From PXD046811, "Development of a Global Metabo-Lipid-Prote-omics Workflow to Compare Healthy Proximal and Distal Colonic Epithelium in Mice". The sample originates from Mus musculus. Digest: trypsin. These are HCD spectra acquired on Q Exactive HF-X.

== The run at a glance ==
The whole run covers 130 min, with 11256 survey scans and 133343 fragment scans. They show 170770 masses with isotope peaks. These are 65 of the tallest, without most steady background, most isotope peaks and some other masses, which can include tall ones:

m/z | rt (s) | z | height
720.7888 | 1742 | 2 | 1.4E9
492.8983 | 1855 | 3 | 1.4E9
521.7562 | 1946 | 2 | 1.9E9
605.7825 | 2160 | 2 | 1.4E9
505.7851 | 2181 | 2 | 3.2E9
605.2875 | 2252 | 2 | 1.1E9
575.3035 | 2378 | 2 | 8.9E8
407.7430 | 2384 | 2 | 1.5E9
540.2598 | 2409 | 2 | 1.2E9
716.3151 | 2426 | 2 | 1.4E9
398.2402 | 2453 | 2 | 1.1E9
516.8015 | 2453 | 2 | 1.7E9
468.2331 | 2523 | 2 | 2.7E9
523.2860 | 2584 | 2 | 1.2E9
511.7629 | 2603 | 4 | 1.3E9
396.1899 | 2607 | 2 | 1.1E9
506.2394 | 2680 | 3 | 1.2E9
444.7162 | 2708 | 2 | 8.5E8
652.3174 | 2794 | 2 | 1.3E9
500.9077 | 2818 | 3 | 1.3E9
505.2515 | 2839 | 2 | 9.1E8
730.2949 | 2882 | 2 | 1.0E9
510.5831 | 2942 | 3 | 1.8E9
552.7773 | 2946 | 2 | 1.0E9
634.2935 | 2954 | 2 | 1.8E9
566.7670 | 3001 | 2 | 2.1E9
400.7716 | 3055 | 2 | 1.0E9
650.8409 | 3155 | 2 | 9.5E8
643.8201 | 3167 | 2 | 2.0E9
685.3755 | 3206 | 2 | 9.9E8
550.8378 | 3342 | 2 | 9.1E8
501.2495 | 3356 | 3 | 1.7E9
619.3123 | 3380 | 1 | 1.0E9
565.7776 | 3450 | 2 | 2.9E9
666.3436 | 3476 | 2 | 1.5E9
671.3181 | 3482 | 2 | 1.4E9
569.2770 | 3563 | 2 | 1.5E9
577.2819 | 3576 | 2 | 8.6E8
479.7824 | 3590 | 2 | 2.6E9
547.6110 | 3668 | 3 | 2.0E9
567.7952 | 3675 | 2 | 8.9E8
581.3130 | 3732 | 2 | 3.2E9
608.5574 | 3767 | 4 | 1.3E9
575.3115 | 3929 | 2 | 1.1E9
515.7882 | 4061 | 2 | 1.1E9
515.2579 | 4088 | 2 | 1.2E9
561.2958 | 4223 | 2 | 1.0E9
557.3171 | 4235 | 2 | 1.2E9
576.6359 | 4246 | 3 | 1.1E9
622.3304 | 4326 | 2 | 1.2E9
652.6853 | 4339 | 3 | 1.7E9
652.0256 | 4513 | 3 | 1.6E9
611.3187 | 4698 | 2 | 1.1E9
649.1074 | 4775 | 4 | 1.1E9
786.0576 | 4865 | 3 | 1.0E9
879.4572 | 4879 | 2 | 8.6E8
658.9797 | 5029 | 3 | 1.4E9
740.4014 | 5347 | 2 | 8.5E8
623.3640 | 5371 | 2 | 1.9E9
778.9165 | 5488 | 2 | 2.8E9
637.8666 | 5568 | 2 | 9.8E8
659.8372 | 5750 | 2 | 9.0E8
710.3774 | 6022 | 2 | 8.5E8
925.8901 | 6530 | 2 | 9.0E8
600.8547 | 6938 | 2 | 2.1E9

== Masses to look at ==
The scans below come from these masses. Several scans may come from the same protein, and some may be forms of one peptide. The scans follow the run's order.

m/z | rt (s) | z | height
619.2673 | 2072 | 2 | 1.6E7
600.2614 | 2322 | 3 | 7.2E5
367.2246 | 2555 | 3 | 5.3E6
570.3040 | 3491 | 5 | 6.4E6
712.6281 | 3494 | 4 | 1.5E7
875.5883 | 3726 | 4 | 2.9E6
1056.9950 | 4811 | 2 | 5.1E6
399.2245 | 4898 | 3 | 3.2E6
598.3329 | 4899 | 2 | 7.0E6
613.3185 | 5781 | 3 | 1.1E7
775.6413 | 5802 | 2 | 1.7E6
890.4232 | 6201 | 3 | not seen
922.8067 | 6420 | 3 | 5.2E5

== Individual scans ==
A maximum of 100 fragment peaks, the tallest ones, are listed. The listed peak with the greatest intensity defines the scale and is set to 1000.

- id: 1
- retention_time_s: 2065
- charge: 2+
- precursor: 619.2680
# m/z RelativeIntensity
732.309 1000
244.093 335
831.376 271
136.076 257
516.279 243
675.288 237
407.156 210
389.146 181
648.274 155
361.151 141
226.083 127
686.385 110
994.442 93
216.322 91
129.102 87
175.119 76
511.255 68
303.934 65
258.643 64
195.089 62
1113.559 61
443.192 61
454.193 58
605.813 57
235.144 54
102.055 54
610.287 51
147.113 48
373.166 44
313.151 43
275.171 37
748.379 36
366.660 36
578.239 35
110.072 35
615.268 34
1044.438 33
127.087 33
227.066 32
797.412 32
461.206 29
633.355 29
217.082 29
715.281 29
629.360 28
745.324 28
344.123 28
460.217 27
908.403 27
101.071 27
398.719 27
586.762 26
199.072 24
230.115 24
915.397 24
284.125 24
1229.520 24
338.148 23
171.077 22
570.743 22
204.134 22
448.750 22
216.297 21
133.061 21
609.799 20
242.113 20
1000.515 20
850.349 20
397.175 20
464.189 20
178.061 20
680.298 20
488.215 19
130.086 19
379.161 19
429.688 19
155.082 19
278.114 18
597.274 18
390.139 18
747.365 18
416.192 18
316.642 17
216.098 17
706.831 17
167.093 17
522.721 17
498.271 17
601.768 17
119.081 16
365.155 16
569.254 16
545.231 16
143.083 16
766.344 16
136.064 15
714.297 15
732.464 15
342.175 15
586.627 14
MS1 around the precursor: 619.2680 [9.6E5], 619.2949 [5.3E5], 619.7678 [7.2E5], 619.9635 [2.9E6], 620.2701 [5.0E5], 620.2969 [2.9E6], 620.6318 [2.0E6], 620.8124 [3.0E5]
Candidate sequences:
1. ENYVGPNC[Carbamidomethyl]ER 0.99
From: Laminin subunit alpha-4 (Lama4, P97927)
Annotation:
m/z 102.055: a1
m/z 127.087: int. GP-CO
m/z 136.076: Imm-Y
m/z 155.082: int. GP
m/z 175.119: y1
m/z 216.098: a2
m/z 226.083: b2-H2O
m/z 227.066: b2-NH3
m/z 244.093: b2
m/z 278.114: int. NY
m/z 338.148: y5(2+)
m/z 366.660: y6(2+)
m/z 379.161: a3
m/z 389.146: b3-H2O
m/z 407.156: b3
m/z 416.192: y7(2+)
m/z 464.189: y3
m/z 488.215: b4-H2O
m/z 545.231: b5-H2O
m/z 578.239: y4
m/z 675.288: y5
m/z 714.297: y6-H2O
m/z 715.281: y6-NH3
m/z 732.309: y6
m/z 831.376: y7
m/z 994.442: y8

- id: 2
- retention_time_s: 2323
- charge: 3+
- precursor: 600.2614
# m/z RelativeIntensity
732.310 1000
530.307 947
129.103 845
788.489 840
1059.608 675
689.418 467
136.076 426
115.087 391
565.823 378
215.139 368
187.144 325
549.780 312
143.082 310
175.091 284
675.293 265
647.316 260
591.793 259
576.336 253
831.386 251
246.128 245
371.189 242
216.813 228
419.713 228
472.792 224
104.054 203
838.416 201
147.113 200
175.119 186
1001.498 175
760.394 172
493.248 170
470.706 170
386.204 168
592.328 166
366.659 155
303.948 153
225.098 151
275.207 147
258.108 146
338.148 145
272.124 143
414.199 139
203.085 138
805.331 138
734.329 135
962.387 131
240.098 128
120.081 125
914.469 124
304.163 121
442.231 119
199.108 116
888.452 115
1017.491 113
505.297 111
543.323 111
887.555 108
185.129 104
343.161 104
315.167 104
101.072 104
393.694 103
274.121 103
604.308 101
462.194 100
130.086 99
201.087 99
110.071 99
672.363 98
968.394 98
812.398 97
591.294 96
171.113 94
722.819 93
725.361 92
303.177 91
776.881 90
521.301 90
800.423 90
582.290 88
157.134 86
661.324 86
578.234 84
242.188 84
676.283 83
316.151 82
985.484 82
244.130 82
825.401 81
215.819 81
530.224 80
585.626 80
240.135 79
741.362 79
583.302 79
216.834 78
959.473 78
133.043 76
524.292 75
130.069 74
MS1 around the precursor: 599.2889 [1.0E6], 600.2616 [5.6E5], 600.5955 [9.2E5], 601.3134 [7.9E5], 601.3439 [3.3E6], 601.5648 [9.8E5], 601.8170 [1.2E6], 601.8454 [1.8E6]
Compared with scan 1, this peptide measures about 561.24 Da heavier. The peaks in common include scan 1's y1, y4, y5, y5(2+), y6, y6(2+) and y7. Shifted by that mass: scan 1's b2 to 805.331 (b6 here), b3 to 968.394 (b7 here).
Candidate sequences:
1. C[Carbamidomethyl]IC[Carbamidomethyl]KENYVGPNC[Carbamidomethyl]ER 0.99
From: Laminin subunit alpha-4 (Lama4, P97927)
Annotation:
m/z 133.043: a1
m/z 136.076: Imm-Y
m/z 175.119: y1
m/z 246.128: a2
m/z 274.121: b2
m/z 304.163: y2
m/z 338.148: y5(2+)
m/z 366.659: y6(2+)
m/z 578.234: y4
m/z 675.293: y5
m/z 732.310: y6
m/z 805.331: b6
m/z 831.386: y7
m/z 968.394: b7

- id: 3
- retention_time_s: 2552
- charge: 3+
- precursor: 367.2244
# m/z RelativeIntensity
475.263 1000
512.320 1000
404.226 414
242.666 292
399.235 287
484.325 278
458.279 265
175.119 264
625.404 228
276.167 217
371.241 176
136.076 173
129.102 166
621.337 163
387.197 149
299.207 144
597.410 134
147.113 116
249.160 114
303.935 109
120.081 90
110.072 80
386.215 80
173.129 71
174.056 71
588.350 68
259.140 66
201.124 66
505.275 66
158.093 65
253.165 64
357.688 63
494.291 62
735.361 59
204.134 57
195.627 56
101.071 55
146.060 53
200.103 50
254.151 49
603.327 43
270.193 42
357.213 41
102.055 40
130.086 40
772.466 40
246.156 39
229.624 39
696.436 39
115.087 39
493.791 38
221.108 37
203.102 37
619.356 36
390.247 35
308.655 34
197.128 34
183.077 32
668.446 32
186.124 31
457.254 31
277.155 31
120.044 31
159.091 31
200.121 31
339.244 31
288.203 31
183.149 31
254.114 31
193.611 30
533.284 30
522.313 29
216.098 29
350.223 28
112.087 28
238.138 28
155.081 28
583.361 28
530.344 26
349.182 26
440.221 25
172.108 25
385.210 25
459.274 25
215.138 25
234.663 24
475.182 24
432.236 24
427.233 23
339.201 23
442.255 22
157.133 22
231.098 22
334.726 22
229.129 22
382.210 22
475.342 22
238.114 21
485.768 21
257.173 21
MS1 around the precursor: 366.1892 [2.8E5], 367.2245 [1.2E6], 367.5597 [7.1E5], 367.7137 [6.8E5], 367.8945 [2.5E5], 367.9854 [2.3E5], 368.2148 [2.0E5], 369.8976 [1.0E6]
Candidate sequences:
1. IRELIAQTR 0.99
From: Laminin subunit alpha-4 (Lama4, P97927)
Annotation:
m/z 101.071: Imm-Q
m/z 102.055: Imm-E
m/z 112.087: Imm-R-NH3
m/z 158.093: y1-NH3
m/z 172.108: int. AQ-CO
m/z 175.119: y1
m/z 193.611: y3-H2O(2+)
m/z 200.103: int. AQ
m/z 200.121: b3(2+)
m/z 229.129: y4-H2O(2+)
m/z 229.624: y4-NH3(2+)
m/z 238.138: y4(2+)
m/z 253.165: b2-NH3
m/z 259.140: y2-NH3
m/z 270.193: b2
m/z 276.167: y2
m/z 371.241: a3
m/z 382.210: b3-NH3
m/z 386.215: y3-H2O
m/z 387.197: y3-NH3
m/z 399.235: b3
m/z 404.226: y3
m/z 457.254: y4-H2O
m/z 475.263: y4
m/z 484.325: a4
m/z 493.791: y8(2+)
m/z 512.320: b4
m/z 588.350: y5
m/z 597.410: a5
m/z 625.404: b5
m/z 668.446: a6
m/z 696.436: b6

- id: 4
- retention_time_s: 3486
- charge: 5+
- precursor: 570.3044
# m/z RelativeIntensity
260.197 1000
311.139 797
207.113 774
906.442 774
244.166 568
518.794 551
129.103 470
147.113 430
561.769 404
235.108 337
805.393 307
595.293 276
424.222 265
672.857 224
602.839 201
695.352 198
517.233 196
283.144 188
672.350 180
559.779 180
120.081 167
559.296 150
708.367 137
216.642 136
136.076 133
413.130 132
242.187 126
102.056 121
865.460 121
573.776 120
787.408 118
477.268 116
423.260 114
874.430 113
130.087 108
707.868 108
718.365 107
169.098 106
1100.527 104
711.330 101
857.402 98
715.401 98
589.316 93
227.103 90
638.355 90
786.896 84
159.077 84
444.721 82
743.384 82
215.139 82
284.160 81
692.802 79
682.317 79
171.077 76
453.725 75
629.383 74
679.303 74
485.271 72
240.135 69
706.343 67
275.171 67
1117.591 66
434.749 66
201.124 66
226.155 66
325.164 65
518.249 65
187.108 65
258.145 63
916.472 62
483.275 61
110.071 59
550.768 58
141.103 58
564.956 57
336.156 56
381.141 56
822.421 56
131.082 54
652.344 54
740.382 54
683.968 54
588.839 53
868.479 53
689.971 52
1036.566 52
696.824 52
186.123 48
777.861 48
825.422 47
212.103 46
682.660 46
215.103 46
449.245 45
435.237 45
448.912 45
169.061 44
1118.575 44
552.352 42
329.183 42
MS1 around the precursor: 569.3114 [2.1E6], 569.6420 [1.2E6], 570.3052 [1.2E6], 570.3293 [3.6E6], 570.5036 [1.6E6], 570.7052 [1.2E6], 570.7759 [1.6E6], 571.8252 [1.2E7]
Candidate sequences:
1. KETAKPAAAPAPAASAAPEPLKDSAFDPK 0.90
From: Myosin, light polypeptide 4 (Myl4, D6RFU4)
Annotation:
m/z 102.056: Imm-E
m/z 120.081: Imm-F
m/z 129.103: y1-H2O
m/z 130.087: y1-NH3
m/z 147.113: y1
m/z 226.155: y2-H2O
m/z 240.135: b2-H2O
m/z 244.166: y2
m/z 258.145: b2
m/z 434.749: b9(2+)
m/z 483.275: b10(2+)
m/z 518.794: b11(2+)
m/z 559.296: y10(2+)
m/z 602.839: b13(2+)
m/z 638.355: b14(2+)
m/z 672.350: y12(2+)
m/z 672.857: y12(2+)+i
m/z 707.868: y13(2+)
m/z 708.367: y13(2+)+i
m/z 743.384: y14(2+)
m/z 786.896: y15(2+)
m/z 822.421: y16(2+)
m/z 1117.591: y10
Looks chimeric with: SFTSEDDLVK (2+, m/z 570.78): b2 235.108, b3 336.156, y5 589.316, y6 718.365, y7 805.393, y8 906.442

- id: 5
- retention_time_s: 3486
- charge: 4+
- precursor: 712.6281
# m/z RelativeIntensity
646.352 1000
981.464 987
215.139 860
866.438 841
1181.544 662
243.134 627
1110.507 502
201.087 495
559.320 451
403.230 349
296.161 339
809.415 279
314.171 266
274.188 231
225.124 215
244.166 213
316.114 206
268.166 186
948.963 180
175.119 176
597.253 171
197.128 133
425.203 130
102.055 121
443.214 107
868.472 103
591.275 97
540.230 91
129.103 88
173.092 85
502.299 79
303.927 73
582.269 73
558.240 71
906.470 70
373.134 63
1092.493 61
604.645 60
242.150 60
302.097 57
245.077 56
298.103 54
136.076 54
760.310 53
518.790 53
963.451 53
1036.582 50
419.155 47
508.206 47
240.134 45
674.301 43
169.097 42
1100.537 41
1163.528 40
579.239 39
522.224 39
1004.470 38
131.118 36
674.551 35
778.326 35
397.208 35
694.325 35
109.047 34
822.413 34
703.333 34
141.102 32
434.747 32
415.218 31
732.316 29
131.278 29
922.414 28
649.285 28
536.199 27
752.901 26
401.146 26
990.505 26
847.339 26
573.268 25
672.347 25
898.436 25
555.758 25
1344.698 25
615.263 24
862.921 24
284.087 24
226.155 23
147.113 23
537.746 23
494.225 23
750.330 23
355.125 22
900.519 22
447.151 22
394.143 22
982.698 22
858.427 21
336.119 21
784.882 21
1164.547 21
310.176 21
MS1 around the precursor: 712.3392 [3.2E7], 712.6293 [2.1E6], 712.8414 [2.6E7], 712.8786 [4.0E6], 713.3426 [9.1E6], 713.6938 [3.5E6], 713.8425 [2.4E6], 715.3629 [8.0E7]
The same neutral mass as scan 4, at another charge and at about the same time. Shared peaks include that scan's b9(2+), b11(2+), y1, y2, y12(2+) and y16(2+).
Candidate sequences:
1. KETAKPAAAPAPAASAAPEPLKDSAFDPK 0.60
2. something unlisted 0.40
From: Myosin, light polypeptide 4 (Myl4, D6RFU4), if the peptide is right
Annotation:
m/z 102.055: Imm-E
m/z 129.103: y1-H2O
m/z 147.113: y1
m/z 226.155: y2-H2O
m/z 240.134: b2-H2O
m/z 244.166: y2
m/z 434.747: b9(2+)
m/z 518.790: b11(2+)
m/z 604.645: y18(3+)
m/z 672.347: y12(2+)
m/z 752.901: b17(2+)
m/z 822.413: y16(2+)
m/z 868.472: b9
m/z 906.470: y18(2+)
m/z 990.505: y20(2+)
m/z 1036.582: b11
Looks chimeric with: ELAEDGYSGVEVR (2+, m/z 712.34): y1 175.119, b2 243.134, y2 274.188, b3 314.171, y3 403.230, b4 443.214, y4 502.299, b5 558.240, y5 559.320, b6 615.263, y6 646.352, b7 778.326, y7 809.415, y8 866.438, y9 981.464, y10 1110.507, y11 1181.544

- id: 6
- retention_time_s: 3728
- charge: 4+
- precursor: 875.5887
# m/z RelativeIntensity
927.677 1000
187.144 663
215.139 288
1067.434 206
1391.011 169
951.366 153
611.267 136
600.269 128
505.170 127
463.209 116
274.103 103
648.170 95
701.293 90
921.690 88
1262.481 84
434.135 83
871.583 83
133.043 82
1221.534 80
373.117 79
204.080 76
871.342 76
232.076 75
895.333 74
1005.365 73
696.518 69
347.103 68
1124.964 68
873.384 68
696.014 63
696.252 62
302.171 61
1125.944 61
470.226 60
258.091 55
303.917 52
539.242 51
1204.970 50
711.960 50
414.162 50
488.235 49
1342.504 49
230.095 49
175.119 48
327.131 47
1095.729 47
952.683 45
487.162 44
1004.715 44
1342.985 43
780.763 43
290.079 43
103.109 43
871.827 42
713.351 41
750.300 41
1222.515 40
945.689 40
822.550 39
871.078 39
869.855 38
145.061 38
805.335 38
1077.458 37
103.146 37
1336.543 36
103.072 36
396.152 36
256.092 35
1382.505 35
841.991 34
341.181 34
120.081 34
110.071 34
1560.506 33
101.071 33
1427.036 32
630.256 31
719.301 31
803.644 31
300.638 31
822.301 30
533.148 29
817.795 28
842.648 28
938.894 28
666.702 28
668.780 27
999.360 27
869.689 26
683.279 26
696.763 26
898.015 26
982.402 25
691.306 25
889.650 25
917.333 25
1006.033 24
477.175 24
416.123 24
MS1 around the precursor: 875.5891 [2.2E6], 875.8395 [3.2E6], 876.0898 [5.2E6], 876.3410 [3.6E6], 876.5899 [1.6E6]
Candidate sequences:
1. TLSGEC[Carbamidomethyl]APC[Carbamidomethyl]DC[Carbamidomethyl]N[Deamidated]GNSHEC[Carbamidomethyl]LDGSGFC[Carbamidomethyl]LHC[Carbamidomethyl]QR 0.95
From: Laminin subunit alpha-4 (Lama4, P97927)
Annotation:
m/z 101.071: Imm-Q
m/z 110.071: Imm-H
m/z 120.081: Imm-F
m/z 133.043: Imm-C(cam)
m/z 145.061: int. SG
m/z 175.119: y1
m/z 187.144: a2
m/z 204.080: int. C[Carbamidomethyl]A-CO
m/z 215.139: b2
m/z 230.095: int. PC[Carbamidomethyl]-CO
m/z 232.076: int. C[Carbamidomethyl]A
m/z 256.092: int. SGE-H2O
m/z 258.091: int. PC[Carbamidomethyl]
m/z 274.103: int. SGE
m/z 290.079: int. EC[Carbamidomethyl]
m/z 300.638: y4(2+)
m/z 302.171: b3
m/z 341.181: b4-H2O
m/z 347.103: int. GEC[Carbamidomethyl]
m/z 373.117: int. PC[Carbamidomethyl]D
m/z 434.135: int. SGEC[Carbamidomethyl]
m/z 463.209: y3
m/z 470.226: b5-H2O
m/z 488.235: b5
m/z 533.148: int. PC[Carbamidomethyl]DC[Carbamidomethyl]
m/z 539.242: y8(2+)
m/z 600.269: y4
m/z 611.267: y10(2+)
m/z 630.256: b6-H2O
m/z 668.780: y11(2+)
m/z 691.306: a7
m/z 701.293: b7-H2O
m/z 711.960: y18(3+)
m/z 713.351: y5
m/z 719.301: b7
m/z 750.300: y19(3+)
m/z 803.644: y20(3+)
m/z 805.335: y13(2+)
m/z 841.991: y21(3+)
m/z 869.855: y14(2+)
m/z 871.078: prec-H2O(4+)
m/z 871.342: prec-NH3(4+)
m/z 873.384: y6
m/z 895.333: y22(3+)
m/z 927.677: y23(3+)
m/z 951.366: y24(3+)
m/z 1004.715: y25(3+)
m/z 1067.434: y18(2+)
m/z 1077.458: y8
m/z 1095.729: y28(3+)
m/z 1124.964: y19(2+)
m/z 1204.970: y20(2+)
m/z 1221.534: y10
m/z 1262.481: y21(2+)
m/z 1336.543: y11
m/z 1342.504: y22(2+)
m/z 1382.505: y23-NH3(2+)
m/z 1391.011: y23(2+)

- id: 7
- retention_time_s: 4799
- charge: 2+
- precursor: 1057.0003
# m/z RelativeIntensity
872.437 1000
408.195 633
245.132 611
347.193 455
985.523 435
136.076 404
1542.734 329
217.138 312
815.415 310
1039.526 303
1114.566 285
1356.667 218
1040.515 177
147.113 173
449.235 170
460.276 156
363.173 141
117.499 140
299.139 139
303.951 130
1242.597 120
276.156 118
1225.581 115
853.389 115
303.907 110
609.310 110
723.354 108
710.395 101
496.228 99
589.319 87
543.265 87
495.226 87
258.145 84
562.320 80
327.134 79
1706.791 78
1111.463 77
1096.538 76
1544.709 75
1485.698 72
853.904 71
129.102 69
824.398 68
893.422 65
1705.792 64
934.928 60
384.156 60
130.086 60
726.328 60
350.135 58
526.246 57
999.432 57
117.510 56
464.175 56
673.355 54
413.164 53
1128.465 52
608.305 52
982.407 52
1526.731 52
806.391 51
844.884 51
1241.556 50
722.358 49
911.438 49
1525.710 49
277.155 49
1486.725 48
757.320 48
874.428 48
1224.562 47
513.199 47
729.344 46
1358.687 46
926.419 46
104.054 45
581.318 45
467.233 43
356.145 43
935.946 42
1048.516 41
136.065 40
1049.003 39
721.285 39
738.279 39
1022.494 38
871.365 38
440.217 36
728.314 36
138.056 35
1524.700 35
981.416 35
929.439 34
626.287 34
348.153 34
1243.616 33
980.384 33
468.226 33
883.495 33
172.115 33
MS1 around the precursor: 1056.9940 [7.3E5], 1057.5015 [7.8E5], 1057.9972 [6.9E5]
Candidate sequences:
1. MLYYGENQELGPEEIAEK 0.90
From: Laminin subunit alpha-4 (Lama4, P97927)
Annotation:
m/z 104.054: Imm-M
m/z 129.102: y1-H2O
m/z 130.086: y1-NH3
m/z 136.076: Imm-Y
m/z 147.113: y1
m/z 217.138: a2
m/z 245.132: b2
m/z 258.145: y2-H2O
m/z 276.156: y2
m/z 277.155: int. LY
m/z 299.139: int. YY-CO
m/z 327.134: int. YY
m/z 347.193: y3
m/z 350.135: int. YGE
m/z 356.145: int. PEE
m/z 384.156: int. YYG
m/z 408.195: b3
m/z 413.164: int. GPEE
m/z 440.217: int. LYY
m/z 460.276: y4
m/z 464.175: int. YGEN
m/z 513.199: int. YYGE
m/z 589.319: y5
m/z 757.320: b6
m/z 815.415: y7
m/z 844.884: y15-NH3(2+)
m/z 871.365: b7
m/z 872.437: y8
m/z 926.419: y16-NH3(2+)
m/z 934.928: y16(2+)
m/z 981.416: b8-H2O
m/z 982.407: b8-NH3
m/z 985.523: y9
m/z 999.432: b8
m/z 1114.566: y10
m/z 1128.465: b9
m/z 1241.556: b10
m/z 1356.667: y12
m/z 1485.698: y13
m/z 1525.710: y14-NH3
m/z 1542.734: y14
m/z 1705.792: y15
m/z 1706.791: y15+i

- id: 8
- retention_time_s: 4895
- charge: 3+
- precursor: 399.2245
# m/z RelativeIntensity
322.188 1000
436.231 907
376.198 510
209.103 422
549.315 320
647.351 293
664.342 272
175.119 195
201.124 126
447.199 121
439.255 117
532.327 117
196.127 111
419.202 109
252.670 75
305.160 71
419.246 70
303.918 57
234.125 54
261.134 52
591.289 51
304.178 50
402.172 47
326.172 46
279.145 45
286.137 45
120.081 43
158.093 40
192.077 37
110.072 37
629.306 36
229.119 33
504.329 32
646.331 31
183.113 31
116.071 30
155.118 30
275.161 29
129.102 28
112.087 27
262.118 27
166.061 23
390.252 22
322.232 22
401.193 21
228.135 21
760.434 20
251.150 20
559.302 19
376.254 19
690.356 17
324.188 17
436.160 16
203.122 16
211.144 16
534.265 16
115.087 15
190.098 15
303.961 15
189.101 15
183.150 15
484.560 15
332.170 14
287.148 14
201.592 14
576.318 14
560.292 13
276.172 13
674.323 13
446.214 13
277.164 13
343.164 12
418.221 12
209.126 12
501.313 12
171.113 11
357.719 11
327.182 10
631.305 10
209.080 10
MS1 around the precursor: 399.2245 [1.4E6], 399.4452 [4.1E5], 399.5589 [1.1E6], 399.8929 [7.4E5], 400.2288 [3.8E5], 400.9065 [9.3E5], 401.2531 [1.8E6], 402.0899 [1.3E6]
Candidate sequences:
1. AHLPLDINFR 0.99
From: Laminin subunit alpha-4 (Lama4, P97927)
Annotation:
m/z 110.072: Imm-H
m/z 112.087: Imm-R-NH3
m/z 120.081: Imm-F
m/z 158.093: y1-NH3
m/z 175.119: y1
m/z 183.150: int. LP-CO
m/z 201.124: int. LD-CO
m/z 209.103: b2
m/z 211.144: int. LP
m/z 228.135: int. IN
m/z 229.119: int. LD
m/z 234.125: int. NF-CO
m/z 251.150: int. HL
m/z 262.118: int. NF
m/z 275.161: y4(2+)
m/z 304.178: b3-H2O
m/z 305.160: y2-NH3
m/z 322.188: b3
m/z 326.172: int. PLD
m/z 343.164: int. DIN
m/z 418.221: y3-H2O
m/z 419.202: y3-NH3
m/z 436.231: y3
m/z 439.255: int. LPLD
m/z 504.329: a5
m/z 532.327: b5
m/z 549.315: y4
m/z 646.331: y5-H2O
m/z 647.351: b6
m/z 664.342: y5
m/z 760.434: b7

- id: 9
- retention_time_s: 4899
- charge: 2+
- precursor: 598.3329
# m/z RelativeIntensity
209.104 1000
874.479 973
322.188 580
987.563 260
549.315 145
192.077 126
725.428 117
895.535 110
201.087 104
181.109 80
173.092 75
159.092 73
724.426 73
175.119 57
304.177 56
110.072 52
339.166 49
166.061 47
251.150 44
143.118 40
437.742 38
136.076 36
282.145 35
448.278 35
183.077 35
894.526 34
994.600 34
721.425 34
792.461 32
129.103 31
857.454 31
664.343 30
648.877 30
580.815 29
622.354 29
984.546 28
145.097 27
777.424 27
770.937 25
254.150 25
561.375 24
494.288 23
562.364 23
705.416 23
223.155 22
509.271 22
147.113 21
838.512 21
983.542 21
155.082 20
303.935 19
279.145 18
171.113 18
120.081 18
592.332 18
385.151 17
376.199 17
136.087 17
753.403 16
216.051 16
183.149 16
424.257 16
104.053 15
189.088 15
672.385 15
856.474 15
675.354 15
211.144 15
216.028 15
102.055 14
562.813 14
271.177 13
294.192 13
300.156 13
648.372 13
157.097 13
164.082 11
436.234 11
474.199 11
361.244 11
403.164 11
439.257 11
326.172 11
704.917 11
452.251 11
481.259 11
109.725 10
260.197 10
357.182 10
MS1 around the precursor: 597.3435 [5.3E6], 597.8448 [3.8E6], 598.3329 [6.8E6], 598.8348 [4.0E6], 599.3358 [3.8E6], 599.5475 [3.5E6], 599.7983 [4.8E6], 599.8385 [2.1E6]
Same neutral mass as scan 8, in a different charge state and at about the same time. Recurring here: scan 8's b2, b3, y1, y3, y4 and y5.
Candidate sequences:
1. AHLPLDINFR 0.99
From: Laminin subunit alpha-4 (Lama4, P97927)
Annotation:
m/z 110.072: Imm-H
m/z 120.081: Imm-F
m/z 175.119: y1
m/z 181.109: a2
m/z 183.149: int. LP-CO
m/z 209.104: b2
m/z 211.144: int. LP
m/z 223.155: int. HL-CO
m/z 251.150: int. HL
m/z 294.192: a3
m/z 304.177: b3-H2O
m/z 322.188: b3
m/z 326.172: int. PLD
m/z 436.234: y3
m/z 437.742: b8(2+)
m/z 439.257: int. LPLD
m/z 494.288: y8(2+)
m/z 549.315: y4
m/z 562.813: y9(2+)
m/z 664.343: y5
m/z 777.424: y6
m/z 856.474: b8-H2O
m/z 857.454: b8-NH3
m/z 874.479: b8
m/z 987.563: y8
Looks chimeric with: EAVGIYISTLK (2+, m/z 597.34): y1 147.113, b2 201.087, y2 260.197, b3 300.156, y3 361.244, y4 448.278, y6 724.426, y8 894.526

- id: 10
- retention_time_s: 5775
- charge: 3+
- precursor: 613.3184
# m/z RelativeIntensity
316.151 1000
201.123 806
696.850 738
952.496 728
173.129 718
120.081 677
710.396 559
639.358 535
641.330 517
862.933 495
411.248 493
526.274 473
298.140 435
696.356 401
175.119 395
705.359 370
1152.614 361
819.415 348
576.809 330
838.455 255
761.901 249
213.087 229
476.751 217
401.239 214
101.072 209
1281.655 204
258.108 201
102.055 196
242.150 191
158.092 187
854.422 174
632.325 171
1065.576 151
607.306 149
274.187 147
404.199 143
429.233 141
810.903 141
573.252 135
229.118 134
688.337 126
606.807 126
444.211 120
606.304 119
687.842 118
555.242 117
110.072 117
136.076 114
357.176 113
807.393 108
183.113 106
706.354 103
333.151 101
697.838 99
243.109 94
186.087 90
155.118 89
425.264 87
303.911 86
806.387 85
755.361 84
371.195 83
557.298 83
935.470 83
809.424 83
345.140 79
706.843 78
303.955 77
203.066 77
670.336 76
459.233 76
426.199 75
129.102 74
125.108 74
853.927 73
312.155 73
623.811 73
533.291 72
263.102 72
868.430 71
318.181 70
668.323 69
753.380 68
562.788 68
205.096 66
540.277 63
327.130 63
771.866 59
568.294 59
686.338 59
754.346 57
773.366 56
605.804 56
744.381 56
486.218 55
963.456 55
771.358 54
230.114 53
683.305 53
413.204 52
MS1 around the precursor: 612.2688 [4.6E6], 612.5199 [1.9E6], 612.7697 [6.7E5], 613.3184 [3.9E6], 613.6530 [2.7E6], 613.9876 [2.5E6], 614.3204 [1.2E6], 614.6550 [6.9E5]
Candidate sequences:
1. LSDLQESINQALDHVR 0.99
From: Laminin subunit alpha-4 (Lama4, P97927)
Annotation:
m/z 101.072: Imm-Q
m/z 102.055: Imm-E
m/z 110.072: Imm-H
m/z 158.092: y1-NH3
m/z 173.129: a2
m/z 175.119: y1
m/z 183.113: b2-H2O
m/z 201.123: b2
m/z 203.066: int. SD
m/z 229.118: int. DL
m/z 230.114: int. QE-CO
m/z 242.150: int. LQ
m/z 243.109: int. NQ
m/z 258.108: int. QE
m/z 274.187: y2
m/z 298.140: b3-H2O
m/z 316.151: b3
m/z 327.130: int. QES-H2O
m/z 345.140: int. QES
m/z 357.176: int. DLQ
m/z 371.195: int. LQE
m/z 401.239: a4
m/z 411.248: y3
m/z 429.233: b4
m/z 444.211: int. SDLQ
m/z 476.751: y8(2+)
m/z 486.218: int. DLQE
m/z 526.274: y4
m/z 533.291: y9(2+)
m/z 557.298: b5
m/z 568.294: y10-NH3(2+)
m/z 576.809: y10(2+)
m/z 632.325: y11-H2O(2+)
m/z 639.358: y5
m/z 641.330: y11(2+)
m/z 668.323: b6-H2O
m/z 686.338: b6
m/z 696.356: y12-H2O(2+)
m/z 696.850: y12-NH3(2+)
m/z 705.359: y12(2+)
m/z 710.396: y6
m/z 753.380: y13-NH3(2+)
m/z 755.361: b7-H2O
m/z 761.901: y13(2+)
m/z 773.366: b7
m/z 810.903: y14-NH3(2+)
m/z 819.415: y14(2+)
m/z 838.455: y7
m/z 853.927: y15-H2O(2+)
m/z 854.422: y15-NH3(2+)
m/z 862.933: y15(2+)
m/z 935.470: y8-NH3
m/z 952.496: y8
m/z 1065.576: y9
m/z 1152.614: y10
m/z 1281.655: y11

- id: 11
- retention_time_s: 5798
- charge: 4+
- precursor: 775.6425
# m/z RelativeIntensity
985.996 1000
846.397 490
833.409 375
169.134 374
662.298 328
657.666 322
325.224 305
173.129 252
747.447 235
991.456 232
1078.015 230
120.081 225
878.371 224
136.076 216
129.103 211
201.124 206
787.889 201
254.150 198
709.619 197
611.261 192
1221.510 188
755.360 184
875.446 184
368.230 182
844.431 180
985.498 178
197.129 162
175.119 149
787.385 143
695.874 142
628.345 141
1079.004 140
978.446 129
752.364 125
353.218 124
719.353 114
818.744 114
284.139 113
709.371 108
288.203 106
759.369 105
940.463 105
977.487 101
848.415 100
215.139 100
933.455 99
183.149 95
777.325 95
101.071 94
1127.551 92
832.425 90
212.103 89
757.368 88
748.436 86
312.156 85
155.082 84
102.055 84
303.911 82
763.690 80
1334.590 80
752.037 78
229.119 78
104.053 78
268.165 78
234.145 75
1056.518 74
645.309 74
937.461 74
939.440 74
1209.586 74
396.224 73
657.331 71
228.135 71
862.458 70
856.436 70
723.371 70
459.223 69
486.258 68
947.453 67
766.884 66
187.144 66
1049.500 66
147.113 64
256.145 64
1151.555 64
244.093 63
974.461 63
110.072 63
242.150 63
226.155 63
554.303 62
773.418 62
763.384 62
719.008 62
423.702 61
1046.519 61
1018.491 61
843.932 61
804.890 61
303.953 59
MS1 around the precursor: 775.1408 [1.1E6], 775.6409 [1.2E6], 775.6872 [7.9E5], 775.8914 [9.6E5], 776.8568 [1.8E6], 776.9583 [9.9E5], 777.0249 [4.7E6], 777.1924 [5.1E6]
Candidate sequences:
1. KDFNLLEQTETLGVGYGC[Carbamidomethyl]PEDSLISRR with an M+2 precursor 0.80
2. something unlisted 0.20
From: Laminin subunit alpha-4 (Lama4, P97927), if the peptide is right
Annotation:
m/z 101.071: Imm-Q
m/z 102.055: Imm-E
m/z 120.081: Imm-F
m/z 136.076: Imm-Y
m/z 175.119: y1
m/z 645.309: y11(2+)
m/z 755.360: y13(2+)
m/z 804.890: y14(2+)
m/z 833.409: y15(2+)
m/z 933.455: b17(2+)
m/z 940.463: y17(2+)
m/z 1046.519: y19-H2O(2+)

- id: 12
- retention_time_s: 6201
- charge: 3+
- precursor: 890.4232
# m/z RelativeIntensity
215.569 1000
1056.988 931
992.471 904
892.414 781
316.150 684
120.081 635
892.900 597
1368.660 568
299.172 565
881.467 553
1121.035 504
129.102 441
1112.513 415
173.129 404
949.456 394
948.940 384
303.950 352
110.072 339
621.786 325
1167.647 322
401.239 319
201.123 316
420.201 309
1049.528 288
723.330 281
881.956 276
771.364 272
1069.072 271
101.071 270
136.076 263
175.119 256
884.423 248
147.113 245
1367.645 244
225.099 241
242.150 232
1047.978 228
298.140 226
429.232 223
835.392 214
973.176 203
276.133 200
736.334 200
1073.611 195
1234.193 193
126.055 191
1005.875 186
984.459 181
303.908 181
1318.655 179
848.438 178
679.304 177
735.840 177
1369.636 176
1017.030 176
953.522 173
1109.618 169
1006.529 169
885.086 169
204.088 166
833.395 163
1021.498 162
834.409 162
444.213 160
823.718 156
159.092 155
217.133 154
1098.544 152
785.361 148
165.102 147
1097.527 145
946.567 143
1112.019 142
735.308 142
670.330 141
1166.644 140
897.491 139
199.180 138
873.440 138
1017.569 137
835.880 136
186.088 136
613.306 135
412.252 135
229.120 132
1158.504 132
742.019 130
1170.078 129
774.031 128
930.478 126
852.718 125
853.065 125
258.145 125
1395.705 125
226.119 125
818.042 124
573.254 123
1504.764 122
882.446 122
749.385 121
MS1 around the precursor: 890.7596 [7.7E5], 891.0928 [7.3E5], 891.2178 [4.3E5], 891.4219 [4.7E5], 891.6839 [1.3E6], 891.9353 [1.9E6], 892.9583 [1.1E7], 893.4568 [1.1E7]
Compared with scan 10, the neutral mass is about 831.31 Da heavier. Shared peaks include scan 10's b2, b3, b4 and y1. Moved by the same mass, divided by the ion's charge: that scan's y8(2+) to 892.414 (y15(2+) here), y9(2+) to 948.940 (y16(2+) here), y10(2+) to 992.471 (y17(2+) here), y11(2+) to 1056.988 (y18(2+) here), y12(2+) to 1121.035 (y19(2+) here).
Candidate sequences:
1. LSDLQESINQALDHVRDAEDMNR 0.99
From: Laminin subunit alpha-4 (Lama4, P97927)
Annotation:
m/z 101.071: Imm-Q
m/z 110.072: Imm-H
m/z 173.129: a2
m/z 175.119: y1
m/z 201.123: b2
m/z 298.140: b3-H2O
m/z 316.150: b3
m/z 401.239: a4
m/z 420.201: y3
m/z 429.232: b4
m/z 621.786: y10(2+)
m/z 679.304: y11(2+)
m/z 735.308: y6
m/z 735.840: y12(2+)
m/z 771.364: y13(2+)
m/z 823.718: y21(3+)
m/z 835.392: y14(2+)
m/z 884.423: prec-H2O(3+)
m/z 892.414: y15(2+)
m/z 948.940: y16(2+)
m/z 992.471: y17(2+)
m/z 1047.978: y18-H2O(2+)
m/z 1056.988: y18(2+)
m/z 1112.019: y19-H2O(2+)
m/z 1112.513: y19-NH3(2+)
m/z 1121.035: y19(2+)

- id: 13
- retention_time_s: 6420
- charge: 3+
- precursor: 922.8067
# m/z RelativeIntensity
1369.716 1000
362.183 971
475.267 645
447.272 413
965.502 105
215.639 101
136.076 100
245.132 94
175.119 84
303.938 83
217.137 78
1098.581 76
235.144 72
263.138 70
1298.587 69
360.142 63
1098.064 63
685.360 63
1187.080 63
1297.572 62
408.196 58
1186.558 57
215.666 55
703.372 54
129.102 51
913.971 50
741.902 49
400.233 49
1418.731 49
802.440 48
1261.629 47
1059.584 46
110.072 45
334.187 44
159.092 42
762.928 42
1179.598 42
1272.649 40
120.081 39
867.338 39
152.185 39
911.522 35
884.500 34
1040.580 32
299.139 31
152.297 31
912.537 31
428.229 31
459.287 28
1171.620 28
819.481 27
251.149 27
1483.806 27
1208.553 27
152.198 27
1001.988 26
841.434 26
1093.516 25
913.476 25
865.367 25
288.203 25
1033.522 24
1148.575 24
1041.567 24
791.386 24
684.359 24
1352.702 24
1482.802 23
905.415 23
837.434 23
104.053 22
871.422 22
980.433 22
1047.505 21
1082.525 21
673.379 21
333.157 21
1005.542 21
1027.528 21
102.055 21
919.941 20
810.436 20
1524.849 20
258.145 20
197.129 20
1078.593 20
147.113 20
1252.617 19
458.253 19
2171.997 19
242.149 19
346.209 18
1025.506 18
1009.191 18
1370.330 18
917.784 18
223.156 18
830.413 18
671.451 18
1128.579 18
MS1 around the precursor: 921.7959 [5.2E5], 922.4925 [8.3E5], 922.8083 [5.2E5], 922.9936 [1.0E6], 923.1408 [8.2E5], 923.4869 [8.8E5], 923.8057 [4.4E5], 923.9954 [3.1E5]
Against scan 7, this peptide measures about 653.41 Da heavier. The peaks in common include that scan's b2, b3 and y1. Shifted by that mass, divided by the ion's charge: that scan's y16(2+) to 1261.629 (y22(2+) here).
Candidate sequences:
1. MLYYGEN[Deamidated]QELGPEEIAEKLVLAQK 0.55
2. MLYYGENQELGPEEIAEKLVLAQK with an M+1 precursor 0.20
3. MLYYGENQ[Deamidated]ELGPEEIAEKLVLAQK 0.15
From: Laminin subunit alpha-4 (Lama4, P97927)
Annotation under the best match:
m/z 102.055: Imm-E
m/z 104.053: Imm-M
m/z 129.102: y1-H2O
m/z 136.076: Imm-Y
m/z 147.113: y1
m/z 217.137: a2
m/z 245.132: b2
m/z 258.145: y2-NH3
m/z 346.209: y3
m/z 408.196: b3
m/z 459.287: y4
m/z 671.451: y6
m/z 762.928: y14(2+)
m/z 819.481: y15(2+)
m/z 1005.542: y18(2+)
m/z 1098.581: y20(2+)
m/z 1252.617: y22-H2O(2+)
m/z 1261.629: y22(2+)
m/z 1524.849: y14

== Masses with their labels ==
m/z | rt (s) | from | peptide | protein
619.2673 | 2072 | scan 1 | ENYVGPNC[Carbamidomethyl]ER | Lama4
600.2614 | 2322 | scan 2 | C[Carbamidomethyl]IC[Carbamidomethyl]KENYVGPNC[Carbamidomethyl]ER | Lama4
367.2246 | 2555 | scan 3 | IRELIAQTR | Lama4
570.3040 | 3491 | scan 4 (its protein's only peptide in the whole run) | KETAKPAAAPAPAASAAPEPLKDSAFDPK | Myl4 (rests on one peptide)
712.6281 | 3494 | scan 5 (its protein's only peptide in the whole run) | KETAKPAAAPAPAASAAPEPLKDSAFDPK (uncertain) | Myl4, if the peptide is right (rests on one peptide)
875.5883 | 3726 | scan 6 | TLSGEC[Carbamidomethyl]APC[Carbamidomethyl]DC[Carbamidomethyl]N[Deamidated]GNSHEC[Carbamidomethyl]LDGSGFC[Carbamidomethyl]LHC[Carbamidomethyl]QR | Lama4
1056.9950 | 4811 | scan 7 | MLYYGENQELGPEEIAEK | Lama4
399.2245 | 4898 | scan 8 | AHLPLDINFR | Lama4
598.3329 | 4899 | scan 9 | AHLPLDINFR | Lama4
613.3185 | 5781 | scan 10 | LSDLQESINQALDHVR | Lama4
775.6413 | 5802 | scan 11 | KDFNLLEQTETLGVGYGC[Carbamidomethyl]PEDSLISRR with an M+2 precursor (uncertain) | Lama4, if the peptide is right
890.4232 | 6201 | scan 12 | LSDLQESINQALDHVRDAEDMNR | Lama4
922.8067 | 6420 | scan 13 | MLYYGEN[Deamidated]QELGPEEIAEKLVLAQK (uncertain) | Lama4

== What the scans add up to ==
- Scans 1, 2, 3, 6, 7, 8, 9, 10, 12 and 13: 9 peptides of Laminin subunit alpha-4 (Lama4, P97927). These scans cover residues 74-103, 155-168, 395-418, 478-500, 811-819 and 1185-1194 of its 1816 residues. Scan 11 may belong here too.